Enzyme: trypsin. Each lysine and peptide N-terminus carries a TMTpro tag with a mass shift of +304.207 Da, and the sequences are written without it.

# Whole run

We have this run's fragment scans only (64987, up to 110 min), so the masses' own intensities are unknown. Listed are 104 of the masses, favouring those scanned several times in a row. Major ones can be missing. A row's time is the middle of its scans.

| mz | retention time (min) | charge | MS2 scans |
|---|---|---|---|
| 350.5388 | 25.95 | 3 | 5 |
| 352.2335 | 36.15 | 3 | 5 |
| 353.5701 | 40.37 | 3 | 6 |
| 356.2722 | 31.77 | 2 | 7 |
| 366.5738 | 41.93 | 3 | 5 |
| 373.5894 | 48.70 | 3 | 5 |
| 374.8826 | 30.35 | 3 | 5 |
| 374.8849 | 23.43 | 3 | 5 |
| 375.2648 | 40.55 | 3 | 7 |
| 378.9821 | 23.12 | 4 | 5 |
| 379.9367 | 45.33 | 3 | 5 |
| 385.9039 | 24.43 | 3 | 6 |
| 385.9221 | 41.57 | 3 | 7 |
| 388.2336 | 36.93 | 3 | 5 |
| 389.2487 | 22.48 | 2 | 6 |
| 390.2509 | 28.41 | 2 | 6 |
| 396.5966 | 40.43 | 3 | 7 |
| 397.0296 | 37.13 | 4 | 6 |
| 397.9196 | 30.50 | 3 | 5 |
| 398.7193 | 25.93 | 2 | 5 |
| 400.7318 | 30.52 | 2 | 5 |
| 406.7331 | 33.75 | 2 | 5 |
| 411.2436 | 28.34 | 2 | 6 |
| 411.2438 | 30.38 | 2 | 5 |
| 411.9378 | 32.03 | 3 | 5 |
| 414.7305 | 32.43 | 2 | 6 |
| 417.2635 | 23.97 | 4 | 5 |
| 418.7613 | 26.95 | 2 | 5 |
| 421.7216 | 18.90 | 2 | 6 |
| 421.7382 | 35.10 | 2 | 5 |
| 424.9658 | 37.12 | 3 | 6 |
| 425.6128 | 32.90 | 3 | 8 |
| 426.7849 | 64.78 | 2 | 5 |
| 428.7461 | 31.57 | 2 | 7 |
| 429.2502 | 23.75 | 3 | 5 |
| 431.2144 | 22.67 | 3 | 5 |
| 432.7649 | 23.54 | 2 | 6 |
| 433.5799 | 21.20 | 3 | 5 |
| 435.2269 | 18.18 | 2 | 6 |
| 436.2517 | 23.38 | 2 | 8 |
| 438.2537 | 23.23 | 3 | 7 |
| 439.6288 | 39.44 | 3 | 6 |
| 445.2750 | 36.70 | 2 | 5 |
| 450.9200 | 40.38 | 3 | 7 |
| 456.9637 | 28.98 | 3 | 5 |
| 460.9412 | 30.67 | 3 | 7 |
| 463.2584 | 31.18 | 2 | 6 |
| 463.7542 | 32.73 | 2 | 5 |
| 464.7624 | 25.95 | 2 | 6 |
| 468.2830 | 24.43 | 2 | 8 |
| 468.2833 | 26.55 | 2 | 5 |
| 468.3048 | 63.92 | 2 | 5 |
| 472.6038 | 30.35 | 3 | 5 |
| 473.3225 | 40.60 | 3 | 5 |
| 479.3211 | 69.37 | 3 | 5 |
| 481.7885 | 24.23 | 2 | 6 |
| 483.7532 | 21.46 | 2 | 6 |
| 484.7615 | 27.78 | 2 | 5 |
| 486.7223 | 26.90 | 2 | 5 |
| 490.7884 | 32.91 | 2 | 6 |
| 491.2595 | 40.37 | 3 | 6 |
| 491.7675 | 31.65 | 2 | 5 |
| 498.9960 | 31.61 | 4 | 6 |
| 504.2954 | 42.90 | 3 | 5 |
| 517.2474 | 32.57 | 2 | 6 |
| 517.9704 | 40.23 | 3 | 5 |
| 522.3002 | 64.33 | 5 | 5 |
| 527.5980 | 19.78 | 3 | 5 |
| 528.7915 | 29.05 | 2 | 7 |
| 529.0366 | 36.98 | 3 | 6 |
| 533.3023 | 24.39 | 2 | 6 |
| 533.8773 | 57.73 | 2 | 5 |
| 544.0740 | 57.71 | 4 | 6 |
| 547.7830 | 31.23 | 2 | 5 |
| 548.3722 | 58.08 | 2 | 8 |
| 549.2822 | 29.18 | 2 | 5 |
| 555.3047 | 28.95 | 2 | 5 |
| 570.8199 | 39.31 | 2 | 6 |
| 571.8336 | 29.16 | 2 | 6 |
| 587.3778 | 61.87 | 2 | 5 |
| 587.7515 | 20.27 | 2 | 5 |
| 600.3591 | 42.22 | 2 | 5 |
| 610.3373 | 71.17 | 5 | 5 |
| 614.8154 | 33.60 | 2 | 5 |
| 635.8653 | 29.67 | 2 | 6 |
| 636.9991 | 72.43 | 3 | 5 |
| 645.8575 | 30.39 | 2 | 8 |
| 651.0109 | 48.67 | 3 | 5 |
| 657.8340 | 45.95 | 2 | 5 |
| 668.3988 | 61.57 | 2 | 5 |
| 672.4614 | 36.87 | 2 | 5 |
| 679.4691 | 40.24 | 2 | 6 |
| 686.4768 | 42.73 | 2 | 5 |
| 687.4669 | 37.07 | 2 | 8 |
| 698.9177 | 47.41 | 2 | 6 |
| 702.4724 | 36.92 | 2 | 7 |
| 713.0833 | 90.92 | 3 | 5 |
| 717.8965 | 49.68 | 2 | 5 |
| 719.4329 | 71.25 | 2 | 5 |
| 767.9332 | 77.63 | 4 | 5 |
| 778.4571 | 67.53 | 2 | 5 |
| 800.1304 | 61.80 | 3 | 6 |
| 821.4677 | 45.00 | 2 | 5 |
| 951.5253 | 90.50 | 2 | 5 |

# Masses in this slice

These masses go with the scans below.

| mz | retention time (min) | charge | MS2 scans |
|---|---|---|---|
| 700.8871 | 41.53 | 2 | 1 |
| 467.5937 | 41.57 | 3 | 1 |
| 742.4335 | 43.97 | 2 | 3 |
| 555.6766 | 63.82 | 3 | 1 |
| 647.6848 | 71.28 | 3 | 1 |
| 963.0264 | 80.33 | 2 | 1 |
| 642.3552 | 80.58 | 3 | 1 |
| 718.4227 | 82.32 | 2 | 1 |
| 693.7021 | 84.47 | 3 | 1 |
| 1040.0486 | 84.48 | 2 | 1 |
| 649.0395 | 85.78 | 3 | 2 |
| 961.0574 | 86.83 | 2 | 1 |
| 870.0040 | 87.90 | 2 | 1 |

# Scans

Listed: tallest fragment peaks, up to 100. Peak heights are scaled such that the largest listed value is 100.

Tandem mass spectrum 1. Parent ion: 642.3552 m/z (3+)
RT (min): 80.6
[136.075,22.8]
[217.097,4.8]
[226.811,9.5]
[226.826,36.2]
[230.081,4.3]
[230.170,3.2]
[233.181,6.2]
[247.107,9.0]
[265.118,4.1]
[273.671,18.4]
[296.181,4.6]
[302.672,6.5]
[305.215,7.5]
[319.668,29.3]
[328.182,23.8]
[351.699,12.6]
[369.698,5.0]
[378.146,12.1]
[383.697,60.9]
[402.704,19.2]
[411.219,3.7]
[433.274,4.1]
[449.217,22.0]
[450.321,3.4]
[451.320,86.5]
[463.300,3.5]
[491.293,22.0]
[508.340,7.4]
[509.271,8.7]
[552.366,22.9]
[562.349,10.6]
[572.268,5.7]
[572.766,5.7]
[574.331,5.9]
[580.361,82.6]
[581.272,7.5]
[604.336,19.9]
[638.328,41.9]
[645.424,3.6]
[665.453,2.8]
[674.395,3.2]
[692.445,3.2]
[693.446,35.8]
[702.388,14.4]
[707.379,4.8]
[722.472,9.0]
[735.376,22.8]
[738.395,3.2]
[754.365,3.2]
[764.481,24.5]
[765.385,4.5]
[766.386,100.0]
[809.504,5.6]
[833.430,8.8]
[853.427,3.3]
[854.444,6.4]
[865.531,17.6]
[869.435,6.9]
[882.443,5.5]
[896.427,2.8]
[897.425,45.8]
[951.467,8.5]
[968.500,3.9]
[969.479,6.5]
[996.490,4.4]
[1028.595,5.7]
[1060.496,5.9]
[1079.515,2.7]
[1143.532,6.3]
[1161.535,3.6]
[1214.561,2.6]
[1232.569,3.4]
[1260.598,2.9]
Matched peaks: 451.320 y1, 552.366 y2, 665.453 y3, 722.472 y4, 809.504 y5, 433.274 b1, 604.336 b3, 735.376 b4, 882.443 b5, 969.479 b6, 1260.598 b9, 951.467 b6-H2O, 707.379 a4, 854.444 a5, 305.215 tag ion
Putative peptide: QNGMFSFSGLTK
ID confidence: 99%
Apparently also in the isolation window: WM(ox)QMYTALEK (3+, m/z 642.34): 580.361 y2, 638.328 b2, 693.446 y3, 764.481 y4, 766.386 b3, 865.531 y5, 897.425 b4, 1028.595 y6, 1060.496 b5, 1161.535 b6, 1232.569 b7

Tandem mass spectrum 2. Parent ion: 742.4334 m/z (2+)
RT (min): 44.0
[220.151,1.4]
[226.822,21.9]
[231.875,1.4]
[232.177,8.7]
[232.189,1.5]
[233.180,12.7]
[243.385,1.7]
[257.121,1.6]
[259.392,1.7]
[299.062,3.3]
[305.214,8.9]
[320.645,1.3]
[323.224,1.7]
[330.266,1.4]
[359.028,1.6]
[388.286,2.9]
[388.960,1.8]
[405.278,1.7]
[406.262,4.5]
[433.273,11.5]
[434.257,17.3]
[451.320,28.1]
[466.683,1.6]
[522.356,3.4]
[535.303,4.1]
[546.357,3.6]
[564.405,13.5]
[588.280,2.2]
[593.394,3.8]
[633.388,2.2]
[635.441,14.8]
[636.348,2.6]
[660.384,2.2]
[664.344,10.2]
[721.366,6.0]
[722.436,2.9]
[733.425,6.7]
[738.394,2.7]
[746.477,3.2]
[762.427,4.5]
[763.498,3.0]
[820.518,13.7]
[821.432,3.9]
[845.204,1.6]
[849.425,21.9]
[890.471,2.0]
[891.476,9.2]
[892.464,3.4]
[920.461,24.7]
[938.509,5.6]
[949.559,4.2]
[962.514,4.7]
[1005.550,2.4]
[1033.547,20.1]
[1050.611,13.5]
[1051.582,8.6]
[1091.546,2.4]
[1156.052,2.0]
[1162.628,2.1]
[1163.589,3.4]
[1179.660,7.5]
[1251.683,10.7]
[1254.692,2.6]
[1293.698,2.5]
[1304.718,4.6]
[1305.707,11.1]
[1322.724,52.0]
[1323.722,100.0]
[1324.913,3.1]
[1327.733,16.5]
Matched peaks: 451.320 y1, 564.405 y2, 635.441 y3, 763.498 y4, 820.518 y5, 949.559 y6, 1050.611 y7, 434.257 b1, 535.303 b2, 664.344 b3, 721.366 b4, 849.425 b5, 920.461 b6, 1033.547 b7, 746.477 y4-NH3, 406.262 a1, 636.348 a3, 821.432 a5, 892.464 a6, 1005.550 a7, 733.425 prec-H2O++, 257.121 int. GQA, 305.214 tag ion
Putative peptide: ETEGQALK
ID confidence: 99%

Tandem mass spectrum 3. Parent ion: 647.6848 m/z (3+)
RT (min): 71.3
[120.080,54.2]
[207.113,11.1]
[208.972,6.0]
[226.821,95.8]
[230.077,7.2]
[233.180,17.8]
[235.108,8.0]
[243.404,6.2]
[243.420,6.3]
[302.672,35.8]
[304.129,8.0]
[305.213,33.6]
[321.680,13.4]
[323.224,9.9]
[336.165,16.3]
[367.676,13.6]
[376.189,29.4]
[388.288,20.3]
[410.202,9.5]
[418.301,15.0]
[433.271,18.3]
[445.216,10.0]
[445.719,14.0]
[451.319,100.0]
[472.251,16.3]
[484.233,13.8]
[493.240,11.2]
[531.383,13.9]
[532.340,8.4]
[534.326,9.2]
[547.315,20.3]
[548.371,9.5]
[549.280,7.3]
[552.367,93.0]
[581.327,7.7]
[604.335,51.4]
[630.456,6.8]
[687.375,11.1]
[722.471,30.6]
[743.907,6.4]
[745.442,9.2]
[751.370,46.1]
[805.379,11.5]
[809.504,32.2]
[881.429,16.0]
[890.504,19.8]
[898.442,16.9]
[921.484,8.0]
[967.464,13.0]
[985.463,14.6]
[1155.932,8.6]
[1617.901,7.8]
Relative to scan 1, the neutral mass is about 15.99 Da heavier. The peaks in common include scan 1's b1, b3, y1, y2, y4 and y5. Moved by the same mass: that scan's b4 to 751.370, b5 to 898.442, b6 to 985.463.
Matched peaks: 451.319 y1, 552.367 y2, 722.471 y4, 809.504 y5, 433.271 b1, 547.315 b2, 604.335 b3, 751.370 b4, 898.442 b5, 985.463 b6, 687.375 b4-CH4SO, 967.464 b6-H2O, 207.113 int. FS-CO, 235.108 int. FS, 120.080 immonium F, 305.213 tag ion
Putative peptide: QNGM(ox)FSFSGLTK
ID confidence: 99%

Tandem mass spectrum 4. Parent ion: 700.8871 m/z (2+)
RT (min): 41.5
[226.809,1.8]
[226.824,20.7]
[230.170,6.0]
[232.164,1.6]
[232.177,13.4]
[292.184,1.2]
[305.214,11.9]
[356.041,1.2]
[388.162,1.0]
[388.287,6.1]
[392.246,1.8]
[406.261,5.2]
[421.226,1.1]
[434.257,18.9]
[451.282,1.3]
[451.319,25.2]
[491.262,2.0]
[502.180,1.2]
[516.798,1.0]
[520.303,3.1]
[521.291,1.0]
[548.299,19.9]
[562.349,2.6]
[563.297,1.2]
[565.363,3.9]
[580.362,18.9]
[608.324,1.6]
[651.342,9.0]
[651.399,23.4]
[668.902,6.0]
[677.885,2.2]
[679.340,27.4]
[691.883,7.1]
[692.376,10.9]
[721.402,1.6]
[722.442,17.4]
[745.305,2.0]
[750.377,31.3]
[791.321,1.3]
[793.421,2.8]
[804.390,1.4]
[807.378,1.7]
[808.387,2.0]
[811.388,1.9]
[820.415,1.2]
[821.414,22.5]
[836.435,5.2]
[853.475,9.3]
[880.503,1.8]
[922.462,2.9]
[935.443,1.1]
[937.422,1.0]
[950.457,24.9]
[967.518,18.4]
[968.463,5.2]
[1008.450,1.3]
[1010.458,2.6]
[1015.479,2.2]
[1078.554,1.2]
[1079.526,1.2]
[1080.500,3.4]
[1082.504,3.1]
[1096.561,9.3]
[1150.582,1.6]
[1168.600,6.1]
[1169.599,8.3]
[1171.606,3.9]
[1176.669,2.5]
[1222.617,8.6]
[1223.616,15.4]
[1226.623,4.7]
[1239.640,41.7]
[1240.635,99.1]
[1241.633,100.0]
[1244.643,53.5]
Matched peaks: 451.319 y1, 580.362 y2, 651.399 y3, 722.442 y4, 853.475 y5, 967.518 y6, 434.257 b1, 548.299 b2, 679.340 b3, 750.377 b4, 821.414 b5, 950.457 b6, 562.349 y2-H2O, 804.390 b5-NH3, 406.261 a1, 520.303 a2, 651.342 a3, 793.421 a5, 922.462 a6, 691.883 prec-H2O++, 692.376 prec-NH3++, 388.162 int. NMAA, 305.214 tag ion
Putative peptide: ENMAAEK
ID confidence: 99%

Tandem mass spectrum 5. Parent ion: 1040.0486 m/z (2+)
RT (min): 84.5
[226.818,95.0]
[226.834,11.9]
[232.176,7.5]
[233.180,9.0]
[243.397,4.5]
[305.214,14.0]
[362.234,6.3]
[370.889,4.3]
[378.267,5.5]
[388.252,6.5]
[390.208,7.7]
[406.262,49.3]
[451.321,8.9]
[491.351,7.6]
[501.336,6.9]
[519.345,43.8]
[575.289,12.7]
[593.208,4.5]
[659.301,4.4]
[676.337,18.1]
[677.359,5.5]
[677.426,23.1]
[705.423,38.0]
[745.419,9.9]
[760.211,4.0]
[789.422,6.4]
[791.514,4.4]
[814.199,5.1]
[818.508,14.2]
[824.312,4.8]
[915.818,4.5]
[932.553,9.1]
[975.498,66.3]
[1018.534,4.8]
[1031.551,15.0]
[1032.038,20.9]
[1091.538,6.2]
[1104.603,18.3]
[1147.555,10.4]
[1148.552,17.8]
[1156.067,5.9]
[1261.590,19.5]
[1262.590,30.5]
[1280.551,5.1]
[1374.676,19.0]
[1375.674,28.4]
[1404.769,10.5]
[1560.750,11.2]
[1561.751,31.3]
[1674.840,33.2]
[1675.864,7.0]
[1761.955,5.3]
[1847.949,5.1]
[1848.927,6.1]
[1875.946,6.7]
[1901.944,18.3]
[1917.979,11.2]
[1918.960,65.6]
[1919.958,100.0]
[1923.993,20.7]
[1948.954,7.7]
Matched peaks: 390.208 y4, 575.289 y6, 676.337 y7, 789.422 y8, 975.498 y9, 1147.555 y11, 1261.590 y12, 1374.676 y13, 1560.750 y14, 406.262 b1, 519.345 b2, 705.423 b3, 818.508 b4, 932.553 b5, 1104.603 b7, 501.336 b2-H2O, 378.267 a1, 491.351 a2, 677.426 a3, 305.214 tag ion, 1375.674 y13 13C
Putative peptide: TLWINGDWITGQGASR
ID confidence: 99%

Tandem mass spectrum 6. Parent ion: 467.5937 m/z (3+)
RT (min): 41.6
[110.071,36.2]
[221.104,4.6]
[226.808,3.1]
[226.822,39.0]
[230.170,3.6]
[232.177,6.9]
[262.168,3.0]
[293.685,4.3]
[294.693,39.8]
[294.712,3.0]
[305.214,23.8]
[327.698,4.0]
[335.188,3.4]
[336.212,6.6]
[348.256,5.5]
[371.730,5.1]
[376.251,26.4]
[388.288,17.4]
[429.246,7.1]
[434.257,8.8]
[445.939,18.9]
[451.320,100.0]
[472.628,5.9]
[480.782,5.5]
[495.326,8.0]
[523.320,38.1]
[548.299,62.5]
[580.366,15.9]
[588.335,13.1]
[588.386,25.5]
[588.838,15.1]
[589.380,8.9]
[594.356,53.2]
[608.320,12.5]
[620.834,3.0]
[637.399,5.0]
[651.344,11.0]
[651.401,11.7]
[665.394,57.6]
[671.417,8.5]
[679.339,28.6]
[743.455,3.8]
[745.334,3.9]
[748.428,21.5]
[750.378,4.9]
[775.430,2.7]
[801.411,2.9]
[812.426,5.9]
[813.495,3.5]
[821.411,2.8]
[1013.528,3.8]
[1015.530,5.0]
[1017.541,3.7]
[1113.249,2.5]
The same neutral mass as scan 4, at another charge and at about the same time. Recurring here: scan 4's b1, b2, b3, b4, b5, y1, y2 and y3.
Matched peaks: 451.320 y1, 580.366 y2, 651.401 y3, 434.257 b1, 548.299 b2, 679.339 b3, 750.378 b4, 821.411 b5, 651.344 a3, 305.214 tag ion
Putative peptide: ENMAAEK
ID confidence: 99%

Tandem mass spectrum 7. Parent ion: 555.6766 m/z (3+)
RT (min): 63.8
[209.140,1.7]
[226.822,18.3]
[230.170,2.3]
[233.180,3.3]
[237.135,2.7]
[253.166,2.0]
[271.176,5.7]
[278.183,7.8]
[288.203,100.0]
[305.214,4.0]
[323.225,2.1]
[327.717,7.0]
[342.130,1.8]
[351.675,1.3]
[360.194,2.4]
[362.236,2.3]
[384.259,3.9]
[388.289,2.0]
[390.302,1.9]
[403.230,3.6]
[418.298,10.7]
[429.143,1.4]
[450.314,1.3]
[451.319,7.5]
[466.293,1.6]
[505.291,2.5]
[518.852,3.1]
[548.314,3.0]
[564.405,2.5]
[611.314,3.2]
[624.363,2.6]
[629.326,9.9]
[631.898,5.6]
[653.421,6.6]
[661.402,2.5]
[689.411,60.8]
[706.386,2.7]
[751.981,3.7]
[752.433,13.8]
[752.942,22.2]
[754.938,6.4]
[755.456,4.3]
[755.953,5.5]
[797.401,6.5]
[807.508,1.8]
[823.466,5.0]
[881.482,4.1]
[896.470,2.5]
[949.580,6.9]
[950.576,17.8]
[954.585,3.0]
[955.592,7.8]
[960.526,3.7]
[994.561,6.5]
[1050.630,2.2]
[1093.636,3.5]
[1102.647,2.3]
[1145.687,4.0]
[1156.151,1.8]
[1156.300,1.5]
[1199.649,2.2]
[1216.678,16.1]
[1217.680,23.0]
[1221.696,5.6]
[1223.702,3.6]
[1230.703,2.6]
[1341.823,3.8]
Matched peaks: 288.203 y2, 403.230 y3, 629.326 y5, 624.363 y10++, 418.298 b1, 278.183 b2++, 327.717 b3++, 384.259 b4++, 518.852 b6++, 631.898 b8++, 689.411 b9++, 271.176 y2-NH3, 611.314 y5-H2O, 881.482 y7-NH3, 994.561 y8-NH3, 1093.636 y9-NH3, 1230.703 y10-NH3, 390.302 a1, 209.140 int. HV-CO, 237.135 int. HV, 342.130 int. PED, 305.214 tag ion
Putative peptide: LHVLLRPEDLR
ID confidence: 99%

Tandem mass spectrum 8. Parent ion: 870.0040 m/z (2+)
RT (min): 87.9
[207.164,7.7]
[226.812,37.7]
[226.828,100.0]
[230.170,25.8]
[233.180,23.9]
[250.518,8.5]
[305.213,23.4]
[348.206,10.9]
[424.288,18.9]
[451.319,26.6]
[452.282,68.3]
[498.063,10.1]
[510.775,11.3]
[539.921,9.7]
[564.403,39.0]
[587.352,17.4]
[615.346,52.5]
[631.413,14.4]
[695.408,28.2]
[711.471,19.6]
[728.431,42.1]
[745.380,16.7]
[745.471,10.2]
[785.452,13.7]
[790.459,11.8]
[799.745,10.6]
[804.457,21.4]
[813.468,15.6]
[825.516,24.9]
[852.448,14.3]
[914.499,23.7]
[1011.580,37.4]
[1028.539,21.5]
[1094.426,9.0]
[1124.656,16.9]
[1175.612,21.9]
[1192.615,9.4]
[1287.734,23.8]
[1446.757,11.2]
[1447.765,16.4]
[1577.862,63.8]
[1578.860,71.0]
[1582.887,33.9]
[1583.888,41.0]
Matched peaks: 564.403 y2, 711.471 y3, 825.516 y4, 1011.580 y6, 1124.656 y7, 1287.734 y8, 452.282 b1, 615.346 b2, 728.431 b3, 785.452 b4, 914.499 b5, 1028.539 b6, 1175.612 b7, 804.457 b8++, 424.288 a1, 587.352 a2, 305.213 tag ion
Putative peptide: FYLGENFKL
ID confidence: 99%

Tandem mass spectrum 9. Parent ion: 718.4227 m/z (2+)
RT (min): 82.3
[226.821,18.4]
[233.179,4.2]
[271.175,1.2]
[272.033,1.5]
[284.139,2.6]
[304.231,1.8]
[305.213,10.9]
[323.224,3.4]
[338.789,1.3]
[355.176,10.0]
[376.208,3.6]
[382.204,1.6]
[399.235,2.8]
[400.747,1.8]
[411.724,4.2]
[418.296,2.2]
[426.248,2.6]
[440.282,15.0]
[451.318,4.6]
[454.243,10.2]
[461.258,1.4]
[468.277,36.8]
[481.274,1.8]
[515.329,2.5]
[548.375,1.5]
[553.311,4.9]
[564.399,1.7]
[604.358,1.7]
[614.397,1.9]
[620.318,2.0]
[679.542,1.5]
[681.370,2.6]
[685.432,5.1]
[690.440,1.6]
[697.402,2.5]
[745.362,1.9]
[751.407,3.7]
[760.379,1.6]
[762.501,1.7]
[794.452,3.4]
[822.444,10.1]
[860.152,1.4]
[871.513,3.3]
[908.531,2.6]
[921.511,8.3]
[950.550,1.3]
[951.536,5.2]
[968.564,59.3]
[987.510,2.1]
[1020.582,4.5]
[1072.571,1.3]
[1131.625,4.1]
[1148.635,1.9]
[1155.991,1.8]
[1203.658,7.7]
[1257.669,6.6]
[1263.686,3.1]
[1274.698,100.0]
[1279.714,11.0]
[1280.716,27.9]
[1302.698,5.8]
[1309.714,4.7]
Matched peaks: 515.329 y4, 614.397 y5, 685.432 y6, 871.513 y7, 968.564 y8, 468.277 b1, 751.407 b3, 822.444 b4, 921.511 b5, 1020.582 b6, 1148.635 b7, 271.175 y2-NH3, 399.235 y3-NH3, 951.536 y8-NH3, 1131.625 b7-NH3, 440.282 a1, 794.452 a4, 355.176 int. PWA, 454.243 int. PWAV, 553.311 int. PWAVV, 681.370 int. PWAVVQ, 305.213 tag ion
Putative peptide: YPWAVVQLR
ID confidence: 99%

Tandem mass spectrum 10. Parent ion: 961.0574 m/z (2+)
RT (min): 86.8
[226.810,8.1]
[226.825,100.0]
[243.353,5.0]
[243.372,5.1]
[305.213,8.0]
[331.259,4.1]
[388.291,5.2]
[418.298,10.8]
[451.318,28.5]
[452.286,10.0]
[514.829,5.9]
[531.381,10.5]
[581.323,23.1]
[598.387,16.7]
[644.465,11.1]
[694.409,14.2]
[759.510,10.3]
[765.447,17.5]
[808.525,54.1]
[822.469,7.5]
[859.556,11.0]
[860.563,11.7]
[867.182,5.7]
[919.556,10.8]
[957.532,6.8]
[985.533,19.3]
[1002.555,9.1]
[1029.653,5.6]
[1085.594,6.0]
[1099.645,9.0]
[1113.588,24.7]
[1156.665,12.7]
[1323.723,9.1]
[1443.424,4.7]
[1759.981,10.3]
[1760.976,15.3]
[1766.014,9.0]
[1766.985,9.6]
Matched peaks: 451.318 y1, 598.387 y2, 808.525 y4, 1099.645 y6, 1156.665 y7, 452.286 b1, 581.323 b2, 694.409 b3, 765.447 b4, 822.469 b5, 985.533 b6, 1113.588 b7, 1323.723 b9, 919.556 y5-NH3, 957.532 a6, 1085.594 a7, 305.213 tag ion
Putative peptide: FELAGYQPLFK
ID confidence: 99%

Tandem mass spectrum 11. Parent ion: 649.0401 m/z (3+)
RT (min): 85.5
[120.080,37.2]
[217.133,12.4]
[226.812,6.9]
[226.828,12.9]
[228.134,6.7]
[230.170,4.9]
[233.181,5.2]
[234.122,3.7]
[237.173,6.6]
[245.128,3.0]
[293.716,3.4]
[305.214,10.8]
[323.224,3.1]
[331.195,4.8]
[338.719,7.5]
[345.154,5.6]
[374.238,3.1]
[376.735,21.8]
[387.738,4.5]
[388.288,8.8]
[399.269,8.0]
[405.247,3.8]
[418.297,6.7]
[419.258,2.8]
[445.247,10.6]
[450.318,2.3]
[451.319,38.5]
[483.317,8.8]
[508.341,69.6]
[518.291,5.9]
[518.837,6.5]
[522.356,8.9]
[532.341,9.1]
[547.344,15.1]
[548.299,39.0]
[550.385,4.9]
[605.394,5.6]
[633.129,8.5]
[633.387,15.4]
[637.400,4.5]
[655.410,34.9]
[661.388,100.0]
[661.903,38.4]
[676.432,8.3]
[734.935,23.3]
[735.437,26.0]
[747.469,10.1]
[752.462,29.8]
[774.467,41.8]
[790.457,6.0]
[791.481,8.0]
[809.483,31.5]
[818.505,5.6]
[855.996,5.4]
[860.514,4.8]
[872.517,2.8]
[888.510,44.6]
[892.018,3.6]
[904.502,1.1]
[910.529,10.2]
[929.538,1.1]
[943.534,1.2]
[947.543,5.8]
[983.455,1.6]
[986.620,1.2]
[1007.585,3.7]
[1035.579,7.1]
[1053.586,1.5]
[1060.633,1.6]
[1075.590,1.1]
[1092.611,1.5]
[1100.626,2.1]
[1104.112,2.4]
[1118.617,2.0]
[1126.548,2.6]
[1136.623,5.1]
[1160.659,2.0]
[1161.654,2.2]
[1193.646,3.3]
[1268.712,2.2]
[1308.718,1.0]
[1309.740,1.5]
Matched peaks: 451.319 y1, 508.341 y2, 655.410 y3, 752.462 y4, 376.735 y4++, 809.483 y5, 405.247 y5++, 910.529 y6, 419.258 b2, 548.299 b3, 661.388 b4, 774.467 b5, 888.510 b6, 1035.579 b7, 1136.623 b8, 1193.646 b9, 637.400 y3-H2O, 735.437 y4-NH3, 1118.617 b8-H2O, 633.387 a4, 860.514 a6, 1007.585 a7, 217.133 int. PF-CO, 228.134 int. LN, 245.128 int. PF, 120.080 immonium F, 305.214 tag ion
Putative peptide: GGELLNFTGPFGK
ID confidence: 65%
Competing matches: GGELINFTGPFGK 35%
I/L variants: identical fragment masses.

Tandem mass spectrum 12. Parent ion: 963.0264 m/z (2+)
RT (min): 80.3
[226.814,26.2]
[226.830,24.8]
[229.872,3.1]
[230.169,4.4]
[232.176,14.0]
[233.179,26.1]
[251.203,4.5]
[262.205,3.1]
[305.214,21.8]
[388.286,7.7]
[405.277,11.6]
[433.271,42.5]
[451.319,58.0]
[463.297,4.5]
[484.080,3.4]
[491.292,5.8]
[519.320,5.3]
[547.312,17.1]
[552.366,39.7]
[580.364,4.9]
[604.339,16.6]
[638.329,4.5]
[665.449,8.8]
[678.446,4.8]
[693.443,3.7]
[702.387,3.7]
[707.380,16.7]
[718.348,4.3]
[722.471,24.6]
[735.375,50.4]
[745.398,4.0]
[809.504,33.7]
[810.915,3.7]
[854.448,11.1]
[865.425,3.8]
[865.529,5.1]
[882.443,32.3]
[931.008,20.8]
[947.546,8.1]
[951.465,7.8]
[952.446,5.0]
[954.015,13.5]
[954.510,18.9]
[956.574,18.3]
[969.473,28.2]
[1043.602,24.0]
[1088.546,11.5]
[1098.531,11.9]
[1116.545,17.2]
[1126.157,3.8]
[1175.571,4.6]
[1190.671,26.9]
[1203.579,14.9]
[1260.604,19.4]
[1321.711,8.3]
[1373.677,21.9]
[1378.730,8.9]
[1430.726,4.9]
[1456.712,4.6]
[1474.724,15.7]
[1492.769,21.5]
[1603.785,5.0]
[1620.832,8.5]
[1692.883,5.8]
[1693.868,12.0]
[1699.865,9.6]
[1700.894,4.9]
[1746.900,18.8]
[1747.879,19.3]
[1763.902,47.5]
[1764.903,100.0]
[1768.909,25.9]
Same neutral mass as scan 1, in a different charge state and at about the same time. The peaks in common include that scan's b5, b6, b9, y1, y2, y3, y4 and y5.
Matched peaks: 451.319 y1, 552.366 y2, 665.449 y3, 722.471 y4, 809.504 y5, 956.574 y6, 1043.602 y7, 1190.671 y8, 1321.711 y9, 1378.730 y10, 1492.769 y11, 433.271 b1, 547.312 b2, 604.339 b3, 735.375 b4, 882.443 b5, 969.473 b6, 1116.545 b7, 1203.579 b8, 1260.604 b9, 1373.677 b10, 1474.724 b11, 718.348 b4-NH3, 865.425 b5-NH3, 951.465 b6-H2O, 952.446 b6-NH3, 1098.531 b7-H2O, 1456.712 b11-H2O, 405.277 a1, 519.320 a2, 707.380 a4, 854.448 a5, 1088.546 a7, 954.015 prec-H2O++, 954.510 prec-NH3++, 305.214 tag ion
Putative peptide: QNGMFSFSGLTK
ID confidence: 99%

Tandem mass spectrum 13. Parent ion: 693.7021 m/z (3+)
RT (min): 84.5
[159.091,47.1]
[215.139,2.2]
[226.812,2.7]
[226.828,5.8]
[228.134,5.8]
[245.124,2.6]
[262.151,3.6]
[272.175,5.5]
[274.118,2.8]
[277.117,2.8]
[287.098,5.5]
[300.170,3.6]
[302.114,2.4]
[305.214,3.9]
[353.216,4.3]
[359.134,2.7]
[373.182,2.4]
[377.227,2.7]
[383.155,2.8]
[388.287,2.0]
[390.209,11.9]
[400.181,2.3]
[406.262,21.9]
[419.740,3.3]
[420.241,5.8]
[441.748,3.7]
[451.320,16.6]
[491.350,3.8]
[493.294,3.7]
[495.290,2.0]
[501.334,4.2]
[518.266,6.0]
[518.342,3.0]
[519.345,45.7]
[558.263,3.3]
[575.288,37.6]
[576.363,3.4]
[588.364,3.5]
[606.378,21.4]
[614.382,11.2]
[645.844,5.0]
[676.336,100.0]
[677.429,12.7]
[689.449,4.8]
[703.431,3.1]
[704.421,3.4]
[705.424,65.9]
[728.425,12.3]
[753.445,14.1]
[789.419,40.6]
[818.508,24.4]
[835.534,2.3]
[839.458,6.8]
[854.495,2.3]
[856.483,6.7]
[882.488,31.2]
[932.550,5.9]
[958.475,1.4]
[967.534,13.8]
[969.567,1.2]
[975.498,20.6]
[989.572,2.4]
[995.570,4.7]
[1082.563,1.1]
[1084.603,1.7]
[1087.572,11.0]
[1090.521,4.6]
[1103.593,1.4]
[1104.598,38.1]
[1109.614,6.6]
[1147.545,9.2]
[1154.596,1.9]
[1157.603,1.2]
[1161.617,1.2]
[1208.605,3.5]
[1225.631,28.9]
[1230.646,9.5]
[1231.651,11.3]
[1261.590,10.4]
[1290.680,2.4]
Same neutral mass as scan 5, at another charge and at about the same time. Recurring here: scan 5's b7, y4, y6, y7, y8, y9, y11 and y12.
Matched peaks: 262.151 y2, 390.209 y4, 518.266 y5, 575.288 y6, 676.336 y7, 789.419 y8, 975.498 y9, 1090.521 y10, 1147.545 y11, 1261.590 y12, 406.262 b1, 519.345 b2, 705.424 b3, 818.508 b4, 932.550 b5, 989.572 b6, 1104.598 b7, 1290.680 b8, 245.124 y2-NH3, 373.182 y4-NH3, 558.263 y6-NH3, 958.475 y9-NH3, 501.334 b2-H2O, 1087.572 b7-NH3, 491.350 a2, 677.429 a3, 215.139 int. IT, 228.134 int. IN, 272.175 int. LW-CO, 274.118 int. DW-CO, 287.098 int. NGD, 300.170 int. LW, 302.114 int. DW, 359.134 int. GDW, 400.181 int. INGD, 159.091 immonium W, 305.214 tag ion
Putative peptide: TLWINGDWITGQGASR
ID confidence: 99%
Apparently also in the isolation window: TSLFELNIQNYK (3+, m/z 693.40): 451.320 y1, 493.294 b2, 606.378 b3, 614.382 y2, 728.425 y3, 753.445 b4, 856.483 y4, 882.488 b5, 969.567 y5, 995.570 b6, 1109.614 b7

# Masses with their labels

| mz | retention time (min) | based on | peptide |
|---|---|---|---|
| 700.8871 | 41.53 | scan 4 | ENMAAEK |
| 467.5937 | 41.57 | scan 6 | ENMAAEK |
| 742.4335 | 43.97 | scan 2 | ETEGQALK |
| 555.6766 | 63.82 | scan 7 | LHVLLRPEDLR |
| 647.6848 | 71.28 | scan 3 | QNGM(ox)FSFSGLTK |
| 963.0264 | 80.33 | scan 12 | QNGMFSFSGLTK |
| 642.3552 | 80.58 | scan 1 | QNGMFSFSGLTK |
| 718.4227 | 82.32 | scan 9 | YPWAVVQLR |
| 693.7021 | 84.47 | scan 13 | TLWINGDWITGQGASR |
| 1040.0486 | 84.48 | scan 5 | TLWINGDWITGQGASR |
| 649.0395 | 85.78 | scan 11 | GGELLNFTGPFGK (I or L uncertain) |
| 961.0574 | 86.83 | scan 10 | FELAGYQPLFK |
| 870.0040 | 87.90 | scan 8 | FYLGENFKL |